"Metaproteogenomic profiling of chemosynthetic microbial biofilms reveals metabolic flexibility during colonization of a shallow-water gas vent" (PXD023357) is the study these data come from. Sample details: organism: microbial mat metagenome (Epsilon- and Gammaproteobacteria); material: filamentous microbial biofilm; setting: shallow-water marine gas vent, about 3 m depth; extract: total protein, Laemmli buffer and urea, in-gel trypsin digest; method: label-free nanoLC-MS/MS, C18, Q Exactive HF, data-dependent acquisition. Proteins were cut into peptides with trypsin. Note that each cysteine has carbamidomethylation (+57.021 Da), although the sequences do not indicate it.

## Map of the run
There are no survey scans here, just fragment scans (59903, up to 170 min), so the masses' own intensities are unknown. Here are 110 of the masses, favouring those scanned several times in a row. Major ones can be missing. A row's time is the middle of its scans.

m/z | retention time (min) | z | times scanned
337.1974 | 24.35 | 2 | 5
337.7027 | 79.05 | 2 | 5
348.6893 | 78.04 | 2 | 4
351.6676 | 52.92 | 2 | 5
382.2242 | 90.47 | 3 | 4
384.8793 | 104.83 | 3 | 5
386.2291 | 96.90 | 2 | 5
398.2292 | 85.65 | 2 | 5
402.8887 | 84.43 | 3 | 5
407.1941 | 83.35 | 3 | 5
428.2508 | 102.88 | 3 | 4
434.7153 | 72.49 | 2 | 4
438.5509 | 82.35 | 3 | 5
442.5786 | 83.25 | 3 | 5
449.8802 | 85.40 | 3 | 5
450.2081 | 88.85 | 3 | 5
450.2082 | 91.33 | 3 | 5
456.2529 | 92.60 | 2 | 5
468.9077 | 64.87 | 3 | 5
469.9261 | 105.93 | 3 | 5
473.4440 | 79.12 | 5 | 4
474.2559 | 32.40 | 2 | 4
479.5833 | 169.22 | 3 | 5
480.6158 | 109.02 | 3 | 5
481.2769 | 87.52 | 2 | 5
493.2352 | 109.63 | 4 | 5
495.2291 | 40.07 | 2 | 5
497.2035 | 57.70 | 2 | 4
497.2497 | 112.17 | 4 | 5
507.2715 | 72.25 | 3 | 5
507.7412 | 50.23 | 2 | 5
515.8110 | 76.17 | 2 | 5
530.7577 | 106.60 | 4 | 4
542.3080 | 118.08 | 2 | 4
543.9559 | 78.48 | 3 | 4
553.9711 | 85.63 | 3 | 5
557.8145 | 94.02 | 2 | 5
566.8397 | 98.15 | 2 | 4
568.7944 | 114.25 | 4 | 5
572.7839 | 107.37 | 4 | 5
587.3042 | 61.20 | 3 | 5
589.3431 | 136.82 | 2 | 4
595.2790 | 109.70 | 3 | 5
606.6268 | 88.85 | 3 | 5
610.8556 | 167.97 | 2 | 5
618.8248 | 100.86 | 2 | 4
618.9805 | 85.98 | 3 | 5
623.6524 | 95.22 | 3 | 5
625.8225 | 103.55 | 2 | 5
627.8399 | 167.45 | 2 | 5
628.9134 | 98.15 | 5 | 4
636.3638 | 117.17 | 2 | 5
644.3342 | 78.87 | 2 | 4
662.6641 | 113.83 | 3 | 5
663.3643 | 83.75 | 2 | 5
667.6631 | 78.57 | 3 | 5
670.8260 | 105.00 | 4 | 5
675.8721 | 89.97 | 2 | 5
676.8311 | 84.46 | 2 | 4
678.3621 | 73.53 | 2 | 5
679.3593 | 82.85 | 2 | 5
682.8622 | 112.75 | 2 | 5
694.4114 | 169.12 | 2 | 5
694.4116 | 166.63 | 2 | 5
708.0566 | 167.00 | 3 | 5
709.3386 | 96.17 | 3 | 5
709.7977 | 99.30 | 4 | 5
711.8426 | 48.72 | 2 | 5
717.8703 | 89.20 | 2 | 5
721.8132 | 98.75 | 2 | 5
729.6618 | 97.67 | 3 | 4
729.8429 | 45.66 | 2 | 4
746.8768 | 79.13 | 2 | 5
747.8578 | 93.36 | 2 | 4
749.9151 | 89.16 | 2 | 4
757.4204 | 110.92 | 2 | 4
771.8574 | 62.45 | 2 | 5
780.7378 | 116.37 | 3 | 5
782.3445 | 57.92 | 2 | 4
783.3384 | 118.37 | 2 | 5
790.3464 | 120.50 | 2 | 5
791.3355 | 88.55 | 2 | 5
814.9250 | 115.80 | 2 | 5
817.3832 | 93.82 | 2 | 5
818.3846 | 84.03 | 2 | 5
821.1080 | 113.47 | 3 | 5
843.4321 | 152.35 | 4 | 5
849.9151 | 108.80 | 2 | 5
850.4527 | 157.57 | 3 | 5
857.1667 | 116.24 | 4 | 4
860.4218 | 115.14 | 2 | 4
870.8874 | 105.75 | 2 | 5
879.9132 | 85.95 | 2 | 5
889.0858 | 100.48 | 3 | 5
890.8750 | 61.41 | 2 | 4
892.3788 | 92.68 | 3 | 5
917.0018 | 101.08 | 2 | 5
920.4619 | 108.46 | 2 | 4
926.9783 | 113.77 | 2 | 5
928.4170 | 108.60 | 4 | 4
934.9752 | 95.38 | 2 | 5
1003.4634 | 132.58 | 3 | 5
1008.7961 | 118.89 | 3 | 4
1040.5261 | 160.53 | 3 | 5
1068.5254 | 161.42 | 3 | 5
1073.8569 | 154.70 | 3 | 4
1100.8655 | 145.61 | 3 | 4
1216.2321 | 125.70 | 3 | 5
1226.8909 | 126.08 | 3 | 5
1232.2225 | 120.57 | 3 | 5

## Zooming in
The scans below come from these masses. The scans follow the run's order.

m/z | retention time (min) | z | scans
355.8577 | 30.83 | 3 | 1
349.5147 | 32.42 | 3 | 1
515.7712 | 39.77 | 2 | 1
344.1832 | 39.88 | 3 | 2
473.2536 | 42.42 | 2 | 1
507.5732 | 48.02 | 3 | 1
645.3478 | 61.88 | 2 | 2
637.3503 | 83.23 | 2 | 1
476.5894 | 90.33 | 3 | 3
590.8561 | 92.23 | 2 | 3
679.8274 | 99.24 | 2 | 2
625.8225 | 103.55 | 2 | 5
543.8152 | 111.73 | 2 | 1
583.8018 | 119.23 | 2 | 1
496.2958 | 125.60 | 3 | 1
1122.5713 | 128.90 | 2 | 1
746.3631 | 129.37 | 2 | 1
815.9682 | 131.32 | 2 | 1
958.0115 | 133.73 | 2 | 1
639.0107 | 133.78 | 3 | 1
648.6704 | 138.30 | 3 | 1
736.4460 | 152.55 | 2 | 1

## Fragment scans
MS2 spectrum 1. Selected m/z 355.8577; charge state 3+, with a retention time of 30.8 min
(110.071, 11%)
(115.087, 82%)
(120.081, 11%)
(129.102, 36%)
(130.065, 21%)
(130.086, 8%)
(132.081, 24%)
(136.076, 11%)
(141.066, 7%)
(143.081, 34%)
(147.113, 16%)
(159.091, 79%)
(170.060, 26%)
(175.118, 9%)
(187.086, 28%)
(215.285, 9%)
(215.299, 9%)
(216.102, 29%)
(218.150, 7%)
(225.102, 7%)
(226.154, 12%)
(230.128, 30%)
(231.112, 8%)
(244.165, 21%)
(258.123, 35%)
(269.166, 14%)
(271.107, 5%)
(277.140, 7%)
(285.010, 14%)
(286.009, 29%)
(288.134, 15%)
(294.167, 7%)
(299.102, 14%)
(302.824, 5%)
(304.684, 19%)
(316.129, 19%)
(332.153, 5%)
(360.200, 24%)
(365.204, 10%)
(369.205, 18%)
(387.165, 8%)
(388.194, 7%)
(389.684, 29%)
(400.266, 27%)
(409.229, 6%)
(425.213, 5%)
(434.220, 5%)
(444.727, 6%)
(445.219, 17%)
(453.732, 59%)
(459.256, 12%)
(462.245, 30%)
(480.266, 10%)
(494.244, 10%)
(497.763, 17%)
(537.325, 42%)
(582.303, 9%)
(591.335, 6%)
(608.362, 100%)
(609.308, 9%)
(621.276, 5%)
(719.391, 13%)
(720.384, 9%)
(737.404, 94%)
Putative peptide: AAWEAHRPK 99%
What each peak is: 608.362 = y5 | 737.404 = y6 | 115.087 = a2 | 159.091 = immonium W | 453.732 = y7-NH3 2+ | 537.325 = y4 | 129.102 = y1-H2O | 258.123 = int AW | 143.081 = b2 | 230.128 = int AW-CO | 462.245 = y7 2+ | 400.266 = y3 | 360.200 = y6-H2O 2+ | 244.165 = y2 | 316.129 = int WE | 304.684 = y5 2+ | 369.205 = y6 2+ | 497.763 = y8 2+ | 147.113 = y1 | 288.134 = int WE-CO | 269.166 = y4 2+ | 719.391 = y6-H2O | 226.154 = y2-H2O | 110.071 = immonium H | 365.204 = int AHR | 494.244 = int EAHR | 720.384 = y6-NH3 | 130.086 = y1-NH3 | 387.165 = int AWE | 294.167 = int HR | 591.335 = y5-NH3

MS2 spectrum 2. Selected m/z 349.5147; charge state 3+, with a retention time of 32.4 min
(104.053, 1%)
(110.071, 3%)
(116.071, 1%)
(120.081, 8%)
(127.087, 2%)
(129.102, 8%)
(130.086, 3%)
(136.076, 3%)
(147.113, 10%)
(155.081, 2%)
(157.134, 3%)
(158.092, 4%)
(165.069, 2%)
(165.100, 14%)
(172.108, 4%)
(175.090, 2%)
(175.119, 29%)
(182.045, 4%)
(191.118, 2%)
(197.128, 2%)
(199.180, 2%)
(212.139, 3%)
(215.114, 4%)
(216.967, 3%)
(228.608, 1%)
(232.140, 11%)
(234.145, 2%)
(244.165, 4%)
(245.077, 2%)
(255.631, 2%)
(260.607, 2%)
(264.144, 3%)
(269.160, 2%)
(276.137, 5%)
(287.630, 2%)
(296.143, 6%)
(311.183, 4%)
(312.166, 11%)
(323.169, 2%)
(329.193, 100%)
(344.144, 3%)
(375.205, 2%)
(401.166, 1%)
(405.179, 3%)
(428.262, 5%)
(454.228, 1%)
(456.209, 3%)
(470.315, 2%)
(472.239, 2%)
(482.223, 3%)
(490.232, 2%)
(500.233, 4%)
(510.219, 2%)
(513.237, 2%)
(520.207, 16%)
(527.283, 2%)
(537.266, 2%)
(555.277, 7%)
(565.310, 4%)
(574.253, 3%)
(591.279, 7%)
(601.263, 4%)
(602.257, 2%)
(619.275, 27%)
Putative peptide: M(+15.99)KEDVVPGR 99%
What each peak is: 329.193 = y3 | 175.119 = y1 | 619.275 = b5 | 520.207 = b4 | 165.100 = y3 2+ | 312.166 = y3-NH3 | 232.140 = y2 | 555.277 = b5-CH4SO | 591.279 = a5 | 276.137 = b2 | 428.262 = y4 | 158.092 = y1-NH3 | 215.114 = y2-NH3 | 601.263 = b5-H2O | 311.183 = y3-H2O | 344.144 = int EDV | 405.179 = b3 | 212.139 = b2-CH4SO | 456.209 = b4-CH4SO | 155.081 = int PG | 472.239 = int KEDV | 127.087 = int PG-CO | 260.607 = b4 2+ | 197.128 = int VP | 245.077 = int ED | 104.053 = immonium M

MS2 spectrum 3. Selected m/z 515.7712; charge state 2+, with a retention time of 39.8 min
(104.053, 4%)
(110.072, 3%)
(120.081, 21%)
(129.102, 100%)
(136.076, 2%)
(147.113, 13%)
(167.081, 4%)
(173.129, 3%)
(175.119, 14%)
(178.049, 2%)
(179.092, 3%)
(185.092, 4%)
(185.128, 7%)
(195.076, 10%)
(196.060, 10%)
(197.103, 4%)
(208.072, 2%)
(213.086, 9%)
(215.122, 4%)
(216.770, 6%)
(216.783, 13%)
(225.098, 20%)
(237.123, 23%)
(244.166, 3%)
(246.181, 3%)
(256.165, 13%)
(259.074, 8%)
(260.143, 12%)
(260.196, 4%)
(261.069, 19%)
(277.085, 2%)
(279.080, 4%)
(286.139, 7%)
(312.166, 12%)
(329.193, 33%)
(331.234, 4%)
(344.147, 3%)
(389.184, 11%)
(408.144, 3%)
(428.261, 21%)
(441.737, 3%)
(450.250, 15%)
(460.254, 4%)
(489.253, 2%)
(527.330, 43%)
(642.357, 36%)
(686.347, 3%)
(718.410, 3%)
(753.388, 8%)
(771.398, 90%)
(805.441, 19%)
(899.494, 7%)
Relative to scan 2, this peptide measures about 15.99 Da lighter. Recurring here: that scan's y1, y3 and y4. Moved by the same mass: scan 2's b2 to 260.143, b3 to 389.184.
Putative peptide: MKEDVVPGR 99%
What each peak is: 771.398 = y7 | 527.330 = y5 | 642.357 = y6 | 329.193 = y3 | 428.261 = y4 | 450.250 = y8 2+ | 175.119 = y1 | 312.166 = y3-NH3 | 260.143 = b2 | 389.184 = b3 | 753.388 = y7-H2O | 899.494 = y8 | 104.053 = immonium M | 344.147 = int EDV | 441.737 = y8-NH3 2+

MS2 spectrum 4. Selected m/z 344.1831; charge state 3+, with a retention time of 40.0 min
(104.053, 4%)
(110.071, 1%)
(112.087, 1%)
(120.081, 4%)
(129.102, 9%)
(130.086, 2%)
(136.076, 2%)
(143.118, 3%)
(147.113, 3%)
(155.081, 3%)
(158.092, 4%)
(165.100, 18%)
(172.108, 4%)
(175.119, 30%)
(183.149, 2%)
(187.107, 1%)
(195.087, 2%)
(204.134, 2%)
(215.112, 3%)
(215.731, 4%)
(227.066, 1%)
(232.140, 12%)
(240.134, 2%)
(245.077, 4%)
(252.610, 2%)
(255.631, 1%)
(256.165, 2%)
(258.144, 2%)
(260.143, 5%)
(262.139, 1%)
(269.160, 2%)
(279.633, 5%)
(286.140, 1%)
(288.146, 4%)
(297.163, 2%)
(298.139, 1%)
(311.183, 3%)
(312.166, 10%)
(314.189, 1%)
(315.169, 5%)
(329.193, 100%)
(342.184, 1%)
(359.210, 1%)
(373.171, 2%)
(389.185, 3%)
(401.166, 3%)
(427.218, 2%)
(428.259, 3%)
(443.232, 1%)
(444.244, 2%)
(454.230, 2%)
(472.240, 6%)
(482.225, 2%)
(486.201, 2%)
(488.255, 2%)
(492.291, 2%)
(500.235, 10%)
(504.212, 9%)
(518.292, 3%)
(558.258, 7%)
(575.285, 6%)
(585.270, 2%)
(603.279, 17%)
The same neutral mass as scan 3, at another charge and at about the same time. The peaks in common include scan 3's b2, b3, y1, y3 and y4.
Putative peptide: MKEDVVPGR 99%
What each peak is: 329.193 = y3 | 175.119 = y1 | 165.100 = y3 2+ | 603.279 = b5 | 232.140 = y2 | 312.166 = y3-NH3 | 504.212 = b4 | 472.240 = int KEDV | 575.285 = a5 | 260.143 = b2 | 158.092 = y1-NH3 | 245.077 = int ED | 104.053 = immonium M | 389.185 = b3 | 428.259 = y4 | 155.081 = int PG | 311.183 = y3-H2O | 215.112 = y2-NH3 | 252.610 = b4 2+ | 486.201 = b4-H2O | 258.144 = int KE | 373.171 = int KED | 240.134 = int KE-H2O | 585.270 = b5-H2O | 227.066 = int ED-H2O | 112.087 = immonium R-NH3

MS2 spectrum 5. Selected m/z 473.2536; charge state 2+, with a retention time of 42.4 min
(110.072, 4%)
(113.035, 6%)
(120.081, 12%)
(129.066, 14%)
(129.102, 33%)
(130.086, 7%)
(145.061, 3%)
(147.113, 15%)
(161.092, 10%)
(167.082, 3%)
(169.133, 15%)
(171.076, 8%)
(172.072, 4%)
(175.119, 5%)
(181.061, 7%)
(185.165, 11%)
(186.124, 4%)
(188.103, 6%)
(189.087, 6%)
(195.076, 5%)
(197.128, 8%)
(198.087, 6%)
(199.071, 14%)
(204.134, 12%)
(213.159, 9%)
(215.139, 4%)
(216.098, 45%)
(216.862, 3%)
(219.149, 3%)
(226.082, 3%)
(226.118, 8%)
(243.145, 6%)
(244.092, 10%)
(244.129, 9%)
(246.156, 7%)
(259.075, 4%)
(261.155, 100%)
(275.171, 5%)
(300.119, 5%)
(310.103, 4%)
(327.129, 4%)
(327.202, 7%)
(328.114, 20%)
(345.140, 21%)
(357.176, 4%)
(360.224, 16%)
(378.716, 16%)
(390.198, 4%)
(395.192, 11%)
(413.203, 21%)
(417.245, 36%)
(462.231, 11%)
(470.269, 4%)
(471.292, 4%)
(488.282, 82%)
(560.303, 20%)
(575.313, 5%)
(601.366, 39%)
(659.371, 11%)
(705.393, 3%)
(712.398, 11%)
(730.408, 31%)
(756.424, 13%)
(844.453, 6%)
Putative peptide: TNELAGVGGK 99%
What each peak is: 261.155 = y3 | 488.282 = y6 | 216.098 = b2 | 601.366 = y7 | 417.245 = y5 | 129.102 = y1-H2O | 730.408 = y8 | 345.140 = b3 | 328.114 = b3-NH3 | 360.224 = y4 | 147.113 = y1 | 199.071 = b2-NH3 | 129.066 = int AG | 204.134 = y2 | 712.398 = y8-H2O | 244.092 = int NE | 244.129 = y3-NH3 | 130.086 = y1-NH3 | 198.087 = b2-H2O | 844.453 = y9 | 188.103 = a2 | 243.145 = y3-H2O | 327.129 = b3-H2O | 357.176 = int NEL | 186.124 = y2-H2O | 226.082 = int NE-H2O

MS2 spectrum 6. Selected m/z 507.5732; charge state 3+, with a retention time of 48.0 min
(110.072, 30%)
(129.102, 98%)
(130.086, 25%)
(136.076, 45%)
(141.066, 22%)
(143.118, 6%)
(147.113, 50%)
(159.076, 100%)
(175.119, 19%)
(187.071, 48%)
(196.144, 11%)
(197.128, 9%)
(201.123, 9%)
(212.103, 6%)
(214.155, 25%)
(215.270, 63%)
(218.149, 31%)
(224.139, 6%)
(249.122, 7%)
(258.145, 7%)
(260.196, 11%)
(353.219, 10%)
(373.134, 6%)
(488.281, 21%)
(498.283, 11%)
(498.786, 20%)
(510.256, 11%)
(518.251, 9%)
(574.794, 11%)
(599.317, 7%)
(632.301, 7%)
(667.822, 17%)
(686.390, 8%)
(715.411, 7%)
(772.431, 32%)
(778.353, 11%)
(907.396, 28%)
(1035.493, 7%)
Putative peptide: DAADIKEMHYEAK 99%
What each peak is: 159.076 = a2 | 129.102 = y1-H2O | 147.113 = y1 | 187.071 = b2 | 136.076 = immonium Y | 218.149 = y2 | 110.072 = immonium H | 907.396 = y7 | 130.086 = y1-NH3 | 667.822 = y11 2+ | 574.794 = y9 2+ | 510.256 = y4 | 778.353 = y6 | 201.123 = y2-NH3 | 518.251 = y8 2+ | 632.301 = y10 2+ | 258.145 = int KE | 1035.493 = y8 | 373.134 = b4

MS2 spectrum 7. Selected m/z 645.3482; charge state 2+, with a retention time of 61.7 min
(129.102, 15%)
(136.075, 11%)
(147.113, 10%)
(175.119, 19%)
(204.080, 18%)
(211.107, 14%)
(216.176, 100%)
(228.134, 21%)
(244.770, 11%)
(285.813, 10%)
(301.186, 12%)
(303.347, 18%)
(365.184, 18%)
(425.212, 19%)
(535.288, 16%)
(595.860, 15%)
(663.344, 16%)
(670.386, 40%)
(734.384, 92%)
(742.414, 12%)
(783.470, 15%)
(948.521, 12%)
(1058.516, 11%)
Putative peptide: INNTIAQGIM(+15.99)AK 99%
What each peak is: 734.384 = y7 | 670.386 = y7-CH4SO | 228.134 = b2 | 425.212 = b4-H2O | 365.184 = y3 | 663.344 = y6 | 535.288 = y5 | 129.102 = y1-H2O | 783.470 = y8-CH4SO | 211.107 = b2-NH3 | 301.186 = y3-CH4SO | 948.521 = y9 | 147.113 = y1

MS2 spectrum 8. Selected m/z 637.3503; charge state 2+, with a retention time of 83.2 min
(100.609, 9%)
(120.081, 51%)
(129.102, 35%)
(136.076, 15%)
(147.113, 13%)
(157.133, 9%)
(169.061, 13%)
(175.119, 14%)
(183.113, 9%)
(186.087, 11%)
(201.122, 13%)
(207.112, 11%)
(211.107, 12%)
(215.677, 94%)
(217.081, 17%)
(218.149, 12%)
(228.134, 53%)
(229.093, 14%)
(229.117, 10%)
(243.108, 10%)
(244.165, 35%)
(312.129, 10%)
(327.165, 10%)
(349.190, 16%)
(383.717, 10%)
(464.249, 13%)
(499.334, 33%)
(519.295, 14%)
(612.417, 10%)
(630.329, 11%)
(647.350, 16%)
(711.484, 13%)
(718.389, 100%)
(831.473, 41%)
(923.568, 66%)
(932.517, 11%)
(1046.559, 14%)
Compared with scan 7, the neutral mass is about 16.00 Da lighter. Recurring here: that scan's b2 and y1. Shifted by that mass: scan 7's y3 to 349.190, y5 to 519.295, y6 to 647.350, y7 to 718.389, y9 to 932.517.
Putative peptide: INNTIAQGIMAK 99%
What each peak is: 718.389 = y7 | 228.134 = b2 | 831.473 = y8 | 129.102 = y1-H2O | 349.190 = y3 | 647.350 = y6 | 519.295 = y5 | 1046.559 = y10 | 147.113 = y1 | 201.122 = y2-NH3 | 218.149 = y2 | 211.107 = b2-NH3 | 630.329 = y6-NH3 | 932.517 = y9

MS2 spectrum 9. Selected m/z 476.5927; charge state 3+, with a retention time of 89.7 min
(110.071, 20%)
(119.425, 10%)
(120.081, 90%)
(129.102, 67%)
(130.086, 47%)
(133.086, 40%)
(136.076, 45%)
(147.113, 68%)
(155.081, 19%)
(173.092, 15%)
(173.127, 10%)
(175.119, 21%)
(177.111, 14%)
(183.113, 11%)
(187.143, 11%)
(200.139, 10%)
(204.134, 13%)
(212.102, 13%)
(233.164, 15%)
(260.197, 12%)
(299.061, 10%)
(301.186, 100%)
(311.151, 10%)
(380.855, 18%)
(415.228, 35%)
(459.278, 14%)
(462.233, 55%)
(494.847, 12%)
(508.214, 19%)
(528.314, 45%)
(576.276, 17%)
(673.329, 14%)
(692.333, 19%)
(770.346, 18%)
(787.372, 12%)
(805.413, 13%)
Putative peptide: KAFDPNNILNPGK 99%
What each peak is: 301.186 = y3 | 120.081 = immonium F | 147.113 = y1 | 129.102 = y1-H2O | 462.233 = b4 | 130.086 = y1-NH3 | 528.314 = y5 | 415.228 = y4 | 155.081 = int PG | 770.346 = b7-NH3 | 673.329 = b6 | 212.102 = int PN | 204.134 = y2 | 787.372 = b7 | 183.113 = b2-NH3 | 200.139 = b2

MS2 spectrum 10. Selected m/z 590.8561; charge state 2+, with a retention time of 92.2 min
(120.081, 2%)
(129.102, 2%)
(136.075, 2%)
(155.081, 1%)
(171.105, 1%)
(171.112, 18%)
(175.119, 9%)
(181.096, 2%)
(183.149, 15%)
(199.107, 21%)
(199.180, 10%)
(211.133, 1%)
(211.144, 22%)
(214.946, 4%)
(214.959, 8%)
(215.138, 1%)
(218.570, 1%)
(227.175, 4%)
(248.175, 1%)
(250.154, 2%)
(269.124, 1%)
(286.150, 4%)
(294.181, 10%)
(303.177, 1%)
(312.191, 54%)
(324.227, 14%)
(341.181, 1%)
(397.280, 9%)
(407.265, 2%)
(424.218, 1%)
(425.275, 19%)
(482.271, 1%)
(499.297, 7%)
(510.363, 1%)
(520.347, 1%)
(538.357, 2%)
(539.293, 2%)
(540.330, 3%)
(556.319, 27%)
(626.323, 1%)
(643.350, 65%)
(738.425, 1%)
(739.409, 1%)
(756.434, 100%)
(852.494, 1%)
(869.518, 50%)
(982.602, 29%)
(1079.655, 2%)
Putative peptide: TPLIISGPVQR 99%
What each peak is: 756.434 = y7 | 643.350 = y6 | 312.191 = b3 | 869.518 = y8 | 982.602 = y9 | 556.319 = y5 | 211.144 = int PL | 199.107 = b2 | 425.275 = b4 | 171.112 = a2 | 183.149 = int PL-CO | 324.227 = int PLI | 294.181 = b3-H2O | 199.180 = int LI-CO | 397.280 = a4 | 175.119 = y1 | 499.297 = y4 | 227.175 = int LI | 286.150 = y2-NH3 | 540.330 = y10 2+ | 1079.655 = y10 | 181.096 = b2-H2O | 539.293 = y5-NH3 | 407.265 = b4-H2O | 538.357 = b5 | 520.347 = b5-H2O | 739.409 = y7-NH3 | 482.271 = y4-NH3 | 341.181 = int SGPV | 303.177 = y2 | 510.363 = a5 | 738.425 = y7-H2O | 155.081 = int GP | 852.494 = y8-NH3 | 626.323 = y6-NH3

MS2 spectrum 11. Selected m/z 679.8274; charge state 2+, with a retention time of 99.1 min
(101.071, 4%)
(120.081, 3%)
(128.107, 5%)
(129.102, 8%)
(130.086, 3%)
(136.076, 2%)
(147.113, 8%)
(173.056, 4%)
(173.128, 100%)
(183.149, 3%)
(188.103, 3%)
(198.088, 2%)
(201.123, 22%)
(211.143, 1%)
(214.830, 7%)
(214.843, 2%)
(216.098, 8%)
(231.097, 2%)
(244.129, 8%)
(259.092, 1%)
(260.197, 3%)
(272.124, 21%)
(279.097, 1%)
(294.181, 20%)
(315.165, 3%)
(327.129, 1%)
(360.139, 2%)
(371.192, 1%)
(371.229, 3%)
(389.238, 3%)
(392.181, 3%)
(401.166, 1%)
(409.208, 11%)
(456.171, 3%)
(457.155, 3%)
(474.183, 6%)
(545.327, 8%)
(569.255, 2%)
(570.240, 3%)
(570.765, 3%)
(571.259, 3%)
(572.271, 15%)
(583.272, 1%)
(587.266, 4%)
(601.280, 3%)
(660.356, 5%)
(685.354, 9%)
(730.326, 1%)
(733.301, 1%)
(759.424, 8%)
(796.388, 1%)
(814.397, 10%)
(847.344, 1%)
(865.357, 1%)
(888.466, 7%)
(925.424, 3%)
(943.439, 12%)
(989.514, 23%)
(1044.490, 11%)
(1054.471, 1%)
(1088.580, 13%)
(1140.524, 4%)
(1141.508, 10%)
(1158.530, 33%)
Putative peptide: TVNTEELYDFK 99%
What each peak is: 173.128 = a2 | 1158.530 = y9 | 201.123 = b2 | 294.181 = y2 | 572.271 = y4 | 943.439 = y7 | 1044.490 = y8 | 409.208 = y3 | 1141.508 = y9-NH3 | 814.397 = y6 | 685.354 = y5 | 129.102 = y1-H2O | 216.098 = int NT | 147.113 = y1 | 474.183 = int NTEE | 1140.524 = y9-H2O | 188.103 = int NT-CO | 925.424 = y7-H2O | 120.081 = immonium F | 571.259 = y9-NH3 2+ | 392.181 = y3-NH3 | 570.765 = y9-H2O 2+ | 315.165 = b3 | 130.086 = y1-NH3 | 360.139 = int TEE | 231.097 = int TE | 136.076 = immonium Y | 198.088 = int NT-H2O | 796.388 = y6-H2O | 279.097 = int YD | 259.092 = int EE

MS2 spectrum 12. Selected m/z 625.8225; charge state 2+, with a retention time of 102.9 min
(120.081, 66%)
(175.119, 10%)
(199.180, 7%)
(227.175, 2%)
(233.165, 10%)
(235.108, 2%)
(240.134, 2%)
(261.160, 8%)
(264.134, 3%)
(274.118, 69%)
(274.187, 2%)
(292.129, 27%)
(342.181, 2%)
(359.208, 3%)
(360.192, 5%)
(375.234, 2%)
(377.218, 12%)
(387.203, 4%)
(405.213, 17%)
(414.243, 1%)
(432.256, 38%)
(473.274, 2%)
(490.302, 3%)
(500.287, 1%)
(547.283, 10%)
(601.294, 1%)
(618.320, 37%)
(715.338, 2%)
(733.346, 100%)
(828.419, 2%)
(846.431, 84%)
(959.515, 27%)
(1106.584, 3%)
Putative peptide: GSFLIDADGTVR 99%
What each peak is: 733.346 = y7 | 846.431 = y8 | 274.118 = b3-H2O | 120.081 = immonium F | 432.256 = y4 | 618.320 = y6 | 292.129 = b3 | 959.515 = y9 | 405.213 = b4 | 377.218 = a4 | 233.165 = int FL-CO | 175.119 = y1 | 547.283 = y5 | 261.160 = int FL | 199.180 = int LI-CO | 387.203 = b4-H2O | 264.134 = a3 | 1106.584 = y10 | 227.175 = int LI | 828.419 = y8-H2O | 235.108 = int SF | 715.338 = y7-H2O | 274.187 = y2 | 375.234 = y3 | 500.287 = b5-H2O | 414.243 = y4-H2O | 601.294 = y6-NH3

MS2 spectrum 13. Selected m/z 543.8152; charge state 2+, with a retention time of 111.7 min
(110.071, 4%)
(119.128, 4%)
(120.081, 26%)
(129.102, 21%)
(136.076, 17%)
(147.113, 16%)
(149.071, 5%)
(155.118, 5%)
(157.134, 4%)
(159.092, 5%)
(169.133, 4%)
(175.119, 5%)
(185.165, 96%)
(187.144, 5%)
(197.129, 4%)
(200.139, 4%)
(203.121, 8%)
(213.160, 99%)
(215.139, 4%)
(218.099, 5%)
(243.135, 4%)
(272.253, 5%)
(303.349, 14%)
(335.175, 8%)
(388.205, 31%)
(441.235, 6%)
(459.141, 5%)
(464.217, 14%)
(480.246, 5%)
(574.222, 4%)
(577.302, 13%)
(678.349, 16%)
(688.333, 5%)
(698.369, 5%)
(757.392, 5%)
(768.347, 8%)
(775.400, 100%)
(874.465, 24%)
Putative peptide: VIVPTLEGMK 99%
What each peak is: 775.400 = y7 | 213.160 = b2 | 185.165 = a2 | 388.205 = y7 2+ | 874.465 = y8 | 129.102 = y1-H2O | 678.349 = y6 | 147.113 = y1 | 464.217 = y4 | 577.302 = y5 | 335.175 = y3 | 441.235 = int PTLE | 187.144 = int TL-CO | 757.392 = y7-H2O | 169.133 = int VP-CO | 243.135 = int LE | 197.129 = int VP | 215.139 = int TL

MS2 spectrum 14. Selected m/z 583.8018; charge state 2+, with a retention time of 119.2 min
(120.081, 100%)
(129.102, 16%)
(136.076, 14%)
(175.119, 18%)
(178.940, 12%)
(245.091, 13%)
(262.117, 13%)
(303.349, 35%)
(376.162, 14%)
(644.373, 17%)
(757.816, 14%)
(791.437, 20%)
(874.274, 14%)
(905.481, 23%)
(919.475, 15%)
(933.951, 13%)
Putative peptide: FNNFENILR 98%
What each peak is: 120.081 = immonium F | 905.481 = y7 | 791.437 = y6 | 175.119 = y1 | 644.373 = y5 | 376.162 = b3 | 245.091 = b2-NH3 | 262.117 = b2

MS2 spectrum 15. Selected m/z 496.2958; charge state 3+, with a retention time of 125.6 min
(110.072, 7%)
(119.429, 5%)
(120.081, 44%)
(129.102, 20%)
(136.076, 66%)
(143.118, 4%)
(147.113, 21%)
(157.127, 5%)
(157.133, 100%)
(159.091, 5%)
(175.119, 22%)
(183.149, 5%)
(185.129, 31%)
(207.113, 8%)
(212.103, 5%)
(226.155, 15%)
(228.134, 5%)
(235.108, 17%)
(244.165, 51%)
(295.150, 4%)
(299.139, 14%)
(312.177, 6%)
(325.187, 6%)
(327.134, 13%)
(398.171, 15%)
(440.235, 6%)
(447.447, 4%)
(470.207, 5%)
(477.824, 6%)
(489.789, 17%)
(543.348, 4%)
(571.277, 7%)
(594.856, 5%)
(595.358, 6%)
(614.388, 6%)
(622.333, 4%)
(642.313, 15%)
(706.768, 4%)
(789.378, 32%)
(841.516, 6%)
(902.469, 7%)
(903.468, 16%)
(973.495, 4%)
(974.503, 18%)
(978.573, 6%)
Putative peptide: AINPIHNIASVLPK 99%
What each peak is: 157.133 = a2 | 244.165 = y2 | 185.129 = b2 | 147.113 = y1 | 129.102 = y1-H2O | 489.789 = y9 2+ | 226.155 = y2-H2O | 110.072 = immonium H | 978.573 = y9 | 595.358 = y11 2+ iso1 | 325.187 = int INP | 614.388 = y6 | 841.516 = y8 | 594.856 = y11 2+ | 543.348 = y5
Likely interfering peptide: LAYYALFAMQHR, charge 3, m/z 495.26; its peaks: 175.119 = y1 | 312.177 = y2 | 440.235 = y3 | 571.277 = y4 | 642.313 = y5 | 789.378 = y6 | 902.469 = y7

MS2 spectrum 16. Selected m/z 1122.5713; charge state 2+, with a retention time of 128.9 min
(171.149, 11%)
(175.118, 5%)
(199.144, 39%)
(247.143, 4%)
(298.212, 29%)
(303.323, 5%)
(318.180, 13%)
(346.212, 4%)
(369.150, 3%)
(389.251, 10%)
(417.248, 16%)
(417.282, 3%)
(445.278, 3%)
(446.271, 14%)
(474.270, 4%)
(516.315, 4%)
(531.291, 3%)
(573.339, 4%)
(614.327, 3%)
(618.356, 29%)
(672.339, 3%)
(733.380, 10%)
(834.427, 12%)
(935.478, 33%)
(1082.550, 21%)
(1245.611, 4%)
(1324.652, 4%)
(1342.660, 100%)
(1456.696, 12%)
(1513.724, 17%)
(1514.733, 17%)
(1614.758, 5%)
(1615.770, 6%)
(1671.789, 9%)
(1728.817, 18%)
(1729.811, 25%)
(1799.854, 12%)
Putative peptide: VVVFAGGTGNPYFTTDTAGTLR 99%
What each peak is: 1342.660 = y12 | 199.144 = b2 | 935.478 = y9 | 298.212 = b3 | 618.356 = y6 | 1729.811 = y17 iso1 | 1082.550 = y10 | 1728.817 = y17 | 1514.733 = y14 iso1 | 1513.724 = y14 | 417.248 = int VVFA | 446.271 = y4 | 318.180 = int VFA | 834.427 = y8 | 1456.696 = y13 | 1799.854 = y18 | 171.149 = a2 | 389.251 = y3 | 733.380 = y7 | 1671.789 = y16 | 1615.770 = y15 iso1 | 175.118 = y1 | 1614.758 = y15 | 516.315 = b5 | 346.212 = int VVF | 1245.611 = y11 | 247.143 = int VF | 1324.652 = y12-H2O | 573.339 = b6 | 445.278 = b4 | 417.282 = a4

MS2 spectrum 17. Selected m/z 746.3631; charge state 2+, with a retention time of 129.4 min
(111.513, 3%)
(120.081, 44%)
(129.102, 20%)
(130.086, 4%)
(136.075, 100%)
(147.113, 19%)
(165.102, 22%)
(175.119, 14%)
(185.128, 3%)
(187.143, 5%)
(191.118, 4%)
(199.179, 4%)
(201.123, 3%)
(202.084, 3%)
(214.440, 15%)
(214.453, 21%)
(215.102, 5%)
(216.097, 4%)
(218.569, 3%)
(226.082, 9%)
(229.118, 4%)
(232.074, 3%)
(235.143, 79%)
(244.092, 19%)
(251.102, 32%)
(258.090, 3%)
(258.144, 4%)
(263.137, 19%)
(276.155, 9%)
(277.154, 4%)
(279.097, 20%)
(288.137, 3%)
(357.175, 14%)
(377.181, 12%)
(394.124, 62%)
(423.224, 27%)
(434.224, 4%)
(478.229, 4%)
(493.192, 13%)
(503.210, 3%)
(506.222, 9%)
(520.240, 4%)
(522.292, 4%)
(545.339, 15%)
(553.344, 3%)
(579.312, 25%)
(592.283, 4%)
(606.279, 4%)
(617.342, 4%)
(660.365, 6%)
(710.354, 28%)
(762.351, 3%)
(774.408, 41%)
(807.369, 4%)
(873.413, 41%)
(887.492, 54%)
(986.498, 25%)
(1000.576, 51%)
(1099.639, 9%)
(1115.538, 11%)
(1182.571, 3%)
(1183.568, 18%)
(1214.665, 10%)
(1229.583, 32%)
Putative peptide: YVNELYMGVFEK 99%
What each peak is: 136.075 = immonium Y | 235.143 = a2 | 120.081 = immonium F | 873.413 = y7 | 1229.583 = y10 | 710.354 = y6 | 423.224 = y3 | 579.312 = y5 | 986.498 = y8 | 129.102 = y1-H2O | 244.092 = int NE | 147.113 = y1 | 263.137 = b2 | 357.175 = int NEL | 377.181 = b3 | 1115.538 = y9 | 276.155 = y2 | 506.222 = b4 | 226.082 = int NE-H2O | 258.144 = y2-H2O | 522.292 = y4 | 216.097 = int NE-CO | 277.154 = int LY | 130.086 = y1-NH3 | 478.229 = a4 | 520.240 = int NELY | 288.137 = int MGV

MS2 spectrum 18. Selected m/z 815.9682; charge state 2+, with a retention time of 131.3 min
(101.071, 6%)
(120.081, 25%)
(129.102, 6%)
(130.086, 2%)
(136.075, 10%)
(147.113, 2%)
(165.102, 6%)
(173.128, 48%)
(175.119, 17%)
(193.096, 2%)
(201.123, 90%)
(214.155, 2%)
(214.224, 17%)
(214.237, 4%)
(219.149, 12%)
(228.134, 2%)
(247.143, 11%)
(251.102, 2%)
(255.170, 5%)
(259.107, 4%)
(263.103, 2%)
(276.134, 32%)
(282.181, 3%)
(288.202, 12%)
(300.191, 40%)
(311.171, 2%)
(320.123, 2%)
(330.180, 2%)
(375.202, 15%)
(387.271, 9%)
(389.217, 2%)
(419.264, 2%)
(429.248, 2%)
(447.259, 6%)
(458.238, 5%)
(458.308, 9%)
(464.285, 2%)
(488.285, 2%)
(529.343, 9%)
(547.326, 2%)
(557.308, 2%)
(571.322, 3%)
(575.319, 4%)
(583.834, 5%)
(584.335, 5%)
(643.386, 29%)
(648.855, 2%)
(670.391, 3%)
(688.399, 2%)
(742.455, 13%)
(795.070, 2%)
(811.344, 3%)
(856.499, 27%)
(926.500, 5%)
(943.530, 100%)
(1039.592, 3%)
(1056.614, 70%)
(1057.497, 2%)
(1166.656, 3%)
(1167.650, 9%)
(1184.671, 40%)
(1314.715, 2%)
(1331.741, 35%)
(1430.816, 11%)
Putative peptide: TVVFQLSNVNAAVIR 99%
What each peak is: 943.530 = y9 | 201.123 = b2 | 1056.614 = y10 | 173.128 = a2 | 300.191 = b3 | 1184.671 = y11 | 1331.741 = y12 | 276.134 = int FQ | 643.386 = y6 | 856.499 = y8 | 120.081 = immonium F | 175.119 = y1 | 375.202 = int VFQ | 742.455 = y7 | 288.202 = y2 | 219.149 = int VF-CO | 247.143 = int VF | 1430.816 = y13 | 458.308 = y4 | 1167.650 = y11-NH3 | 529.343 = y5 | 387.271 = y3 | 101.071 = immonium Q | 447.259 = b4 | 584.335 = y11-H2O 2+ iso1 | 583.834 = y11-H2O 2+ | 926.500 = y9-NH3 | 575.319 = b5 | 1039.592 = y10-NH3 | 282.181 = b3-H2O | 670.391 = b6-H2O | 1166.656 = y11-H2O | 389.217 = int FQL | 557.308 = b5-H2O | 1314.715 = y12-NH3 | 419.264 = a4 | 429.248 = b4-H2O | 688.399 = b6 | 488.285 = int VFQL | 547.326 = a5

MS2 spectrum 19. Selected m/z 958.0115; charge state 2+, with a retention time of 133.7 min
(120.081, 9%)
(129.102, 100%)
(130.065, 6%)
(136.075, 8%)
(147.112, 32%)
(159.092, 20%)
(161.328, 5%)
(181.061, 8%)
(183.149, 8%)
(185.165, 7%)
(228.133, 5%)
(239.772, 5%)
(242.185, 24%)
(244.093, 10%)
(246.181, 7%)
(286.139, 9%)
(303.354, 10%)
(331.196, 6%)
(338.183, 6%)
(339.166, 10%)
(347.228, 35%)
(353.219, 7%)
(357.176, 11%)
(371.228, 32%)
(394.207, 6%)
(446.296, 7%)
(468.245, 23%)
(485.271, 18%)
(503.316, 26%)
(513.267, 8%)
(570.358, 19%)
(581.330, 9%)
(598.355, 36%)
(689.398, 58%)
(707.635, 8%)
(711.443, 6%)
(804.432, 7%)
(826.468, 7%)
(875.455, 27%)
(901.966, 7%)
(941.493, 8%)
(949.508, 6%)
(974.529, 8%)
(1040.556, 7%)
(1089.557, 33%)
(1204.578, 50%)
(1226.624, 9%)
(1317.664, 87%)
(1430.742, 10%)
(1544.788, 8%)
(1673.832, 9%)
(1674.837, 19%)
Putative peptide: LKENIIDDVADWGVTVK 99%
What each peak is: 129.102 = y1-H2O | 1317.664 = y12 | 689.398 = y6 | 1204.578 = y11 | 598.355 = b5 | 347.228 = y3 | 1089.557 = y10 | 371.228 = b3 | 147.112 = y1 | 875.455 = y8 | 503.316 = y5 | 242.185 = b2 | 468.245 = b4-NH3 | 159.092 = immonium W | 570.358 = a5 | 485.271 = b4 | 357.176 = int ENI | 244.093 = int EN | 339.166 = int ENI-H2O | 1430.742 = y13 | 1226.624 = b11 | 1673.832 = y15 | 581.330 = b5-NH3 | 286.139 = int DVA | 974.529 = y9 | 1544.788 = y14 | 941.493 = b8 | 246.181 = y2 | 1040.556 = b9 | 826.468 = b7 | 353.219 = b3-H2O | 446.296 = y4 | 711.443 = b6 | 228.133 = int NI

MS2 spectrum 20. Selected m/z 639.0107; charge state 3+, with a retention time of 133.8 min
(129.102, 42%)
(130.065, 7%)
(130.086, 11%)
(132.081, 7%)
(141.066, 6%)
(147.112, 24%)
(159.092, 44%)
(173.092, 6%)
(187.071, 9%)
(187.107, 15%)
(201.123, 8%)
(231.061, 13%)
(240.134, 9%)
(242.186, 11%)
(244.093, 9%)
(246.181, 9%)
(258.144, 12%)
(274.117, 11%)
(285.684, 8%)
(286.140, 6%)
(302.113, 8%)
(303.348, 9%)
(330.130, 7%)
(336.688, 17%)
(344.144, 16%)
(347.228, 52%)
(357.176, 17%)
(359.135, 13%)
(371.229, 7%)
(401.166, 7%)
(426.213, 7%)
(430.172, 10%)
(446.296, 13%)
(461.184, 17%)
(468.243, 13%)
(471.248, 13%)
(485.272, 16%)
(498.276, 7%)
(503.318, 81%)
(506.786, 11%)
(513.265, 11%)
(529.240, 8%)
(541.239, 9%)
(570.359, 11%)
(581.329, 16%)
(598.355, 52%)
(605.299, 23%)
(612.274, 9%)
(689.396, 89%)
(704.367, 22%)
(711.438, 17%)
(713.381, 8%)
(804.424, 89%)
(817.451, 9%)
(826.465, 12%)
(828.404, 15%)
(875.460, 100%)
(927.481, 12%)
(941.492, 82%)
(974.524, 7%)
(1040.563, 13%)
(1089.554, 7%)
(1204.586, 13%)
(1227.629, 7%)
The same neutral mass as scan 19, in a different charge state and at about the same time. Recurring here: that scan's y3, y4, y5, y6, y8, y9, y10 and y11.
Putative peptide: LKENIIDDVADWGVTVK 99%
What each peak is: 875.460 = y8 | 804.424 = y7 | 689.396 = y6 | 941.492 = b8 | 503.318 = y5 | 598.355 = b5 | 347.228 = y3 | 159.092 = immonium W | 129.102 = y1-H2O | 147.112 = y1 | 605.299 = b11-NH3 2+ | 711.438 = b6 | 357.176 = int ENI | 336.688 = y6-NH3 2+ | 581.329 = b5-NH3 | 485.272 = b4 | 344.144 = int IDD | 1040.563 = b9 | 446.296 = y4 | 231.061 = int DD | 468.243 = b4-NH3 | 1204.586 = y11 | 471.248 = b8 2+ | 359.135 = int DWG | 258.144 = int KE | 826.465 = b7 | 570.359 = a5 | 242.186 = b2 | 274.117 = int DW-CO | 130.086 = y1-NH3 | 430.172 = int ADWG | 244.093 = int EN | 240.134 = int KE-H2O | 187.071 = int AD | 246.181 = y2 | 302.113 = int DW | 201.123 = int VT | 1089.554 = y10 | 401.166 = int DDVA | 371.229 = b3 | 974.524 = y9 | 330.130 = int DDV | 286.140 = int DVA

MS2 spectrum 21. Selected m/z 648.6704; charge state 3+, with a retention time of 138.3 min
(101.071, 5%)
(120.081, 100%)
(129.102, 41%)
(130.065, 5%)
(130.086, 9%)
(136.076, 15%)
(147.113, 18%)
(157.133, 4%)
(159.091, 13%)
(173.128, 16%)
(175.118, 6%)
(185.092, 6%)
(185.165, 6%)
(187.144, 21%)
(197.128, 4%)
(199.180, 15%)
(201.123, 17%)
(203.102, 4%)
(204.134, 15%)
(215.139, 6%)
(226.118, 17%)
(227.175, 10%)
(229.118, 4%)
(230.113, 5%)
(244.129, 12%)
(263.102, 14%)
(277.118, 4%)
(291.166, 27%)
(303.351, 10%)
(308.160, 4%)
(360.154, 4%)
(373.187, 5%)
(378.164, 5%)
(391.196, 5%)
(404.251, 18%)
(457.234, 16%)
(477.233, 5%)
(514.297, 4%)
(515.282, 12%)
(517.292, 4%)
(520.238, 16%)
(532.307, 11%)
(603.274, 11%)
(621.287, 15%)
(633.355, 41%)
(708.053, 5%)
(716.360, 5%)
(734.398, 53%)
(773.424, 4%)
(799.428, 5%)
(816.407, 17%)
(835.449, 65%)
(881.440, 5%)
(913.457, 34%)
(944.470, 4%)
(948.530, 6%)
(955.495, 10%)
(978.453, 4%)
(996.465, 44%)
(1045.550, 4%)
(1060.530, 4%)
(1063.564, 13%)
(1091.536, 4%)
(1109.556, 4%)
Putative peptide: EKFDTLFDLTTTQLSGK 98%
What each peak is: 120.081 = immonium F | 835.449 = y8 | 734.398 = y7 | 996.465 = b8 | 633.355 = y6 | 129.102 = y1-H2O | 291.166 = y3 | 187.144 = int TL-CO | 404.251 = y4 | 147.113 = y1 | 201.123 = int LS | 173.128 = int LS-CO | 520.238 = b4 | 204.134 = y2 | 621.287 = b5 | 263.102 = int FD | 1063.564 = y10 | 515.282 = y5-NH3 | 532.307 = y5 | 603.274 = b5-H2O | 130.086 = y1-NH3 | 215.139 = int TL | 948.530 = y9 | 185.092 = int TT-H2O | 230.113 = int TQ | 101.071 = immonium Q | 881.440 = b7 | 477.233 = int FDTL | 716.360 = b6-H2O | 391.196 = int KFD | 203.102 = int TT | 1045.550 = y10-H2O | 229.118 = int DL | 1091.536 = b9-H2O | 1109.556 = b9 | 197.128 = int TL-H2O | 514.297 = y5-H2O | 978.453 = b8-H2O

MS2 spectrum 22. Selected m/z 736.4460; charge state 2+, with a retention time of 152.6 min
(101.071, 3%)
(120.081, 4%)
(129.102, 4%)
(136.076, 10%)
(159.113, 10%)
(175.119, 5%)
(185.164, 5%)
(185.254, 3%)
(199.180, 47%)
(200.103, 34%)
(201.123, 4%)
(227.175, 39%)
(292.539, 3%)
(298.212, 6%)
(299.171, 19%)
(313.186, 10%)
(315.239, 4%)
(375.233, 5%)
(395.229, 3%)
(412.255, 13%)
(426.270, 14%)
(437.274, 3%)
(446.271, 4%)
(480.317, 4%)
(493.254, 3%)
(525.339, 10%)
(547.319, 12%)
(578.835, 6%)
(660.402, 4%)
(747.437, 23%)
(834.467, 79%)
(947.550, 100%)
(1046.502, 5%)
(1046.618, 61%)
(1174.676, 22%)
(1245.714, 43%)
Putative peptide: LIAQVISSITASLR 99%
What each peak is: 947.550 = y9 | 834.467 = y8 | 1046.618 = y10 | 199.180 = a2 | 1245.714 = y12 | 227.175 = b2 | 200.103 = int AQ | 747.437 = y7 | 1174.676 = y11 | 299.171 = int AQV | 426.270 = b4 | 412.255 = int IAQV | 547.319 = y5 | 525.339 = b5 | 313.186 = int IAQ | 578.835 = y11-H2O 2+ | 298.212 = b3 | 375.233 = y3 | 175.119 = y1 | 446.271 = y4 | 201.123 = int IS | 660.402 = y6 | 101.071 = immonium Q

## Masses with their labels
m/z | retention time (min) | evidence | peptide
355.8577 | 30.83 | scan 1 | AAWEAHRPK
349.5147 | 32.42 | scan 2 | M(+15.99)KEDVVPGR
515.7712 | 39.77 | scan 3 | MKEDVVPGR
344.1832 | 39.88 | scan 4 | MKEDVVPGR
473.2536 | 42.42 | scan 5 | TNELAGVGGK
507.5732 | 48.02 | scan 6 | DAADIKEMHYEAK
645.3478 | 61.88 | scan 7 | INNTIAQGIM(+15.99)AK
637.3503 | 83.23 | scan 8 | INNTIAQGIMAK
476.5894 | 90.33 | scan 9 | KAFDPNNILNPGK
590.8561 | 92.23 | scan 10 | TPLIISGPVQR
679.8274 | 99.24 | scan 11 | TVNTEELYDFK
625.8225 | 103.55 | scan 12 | GSFLIDADGTVR
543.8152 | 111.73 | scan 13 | VIVPTLEGMK
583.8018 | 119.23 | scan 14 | FNNFENILR
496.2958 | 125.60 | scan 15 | AINPIHNIASVLPK
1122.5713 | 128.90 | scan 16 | VVVFAGGTGNPYFTTDTAGTLR
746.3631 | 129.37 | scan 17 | YVNELYMGVFEK
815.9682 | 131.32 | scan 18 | TVVFQLSNVNAAVIR
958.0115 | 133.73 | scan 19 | LKENIIDDVADWGVTVK
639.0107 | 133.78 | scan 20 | LKENIIDDVADWGVTVK
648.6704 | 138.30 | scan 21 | EKFDTLFDLTTTQLSGK
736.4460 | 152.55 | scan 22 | LIAQVISSITASLR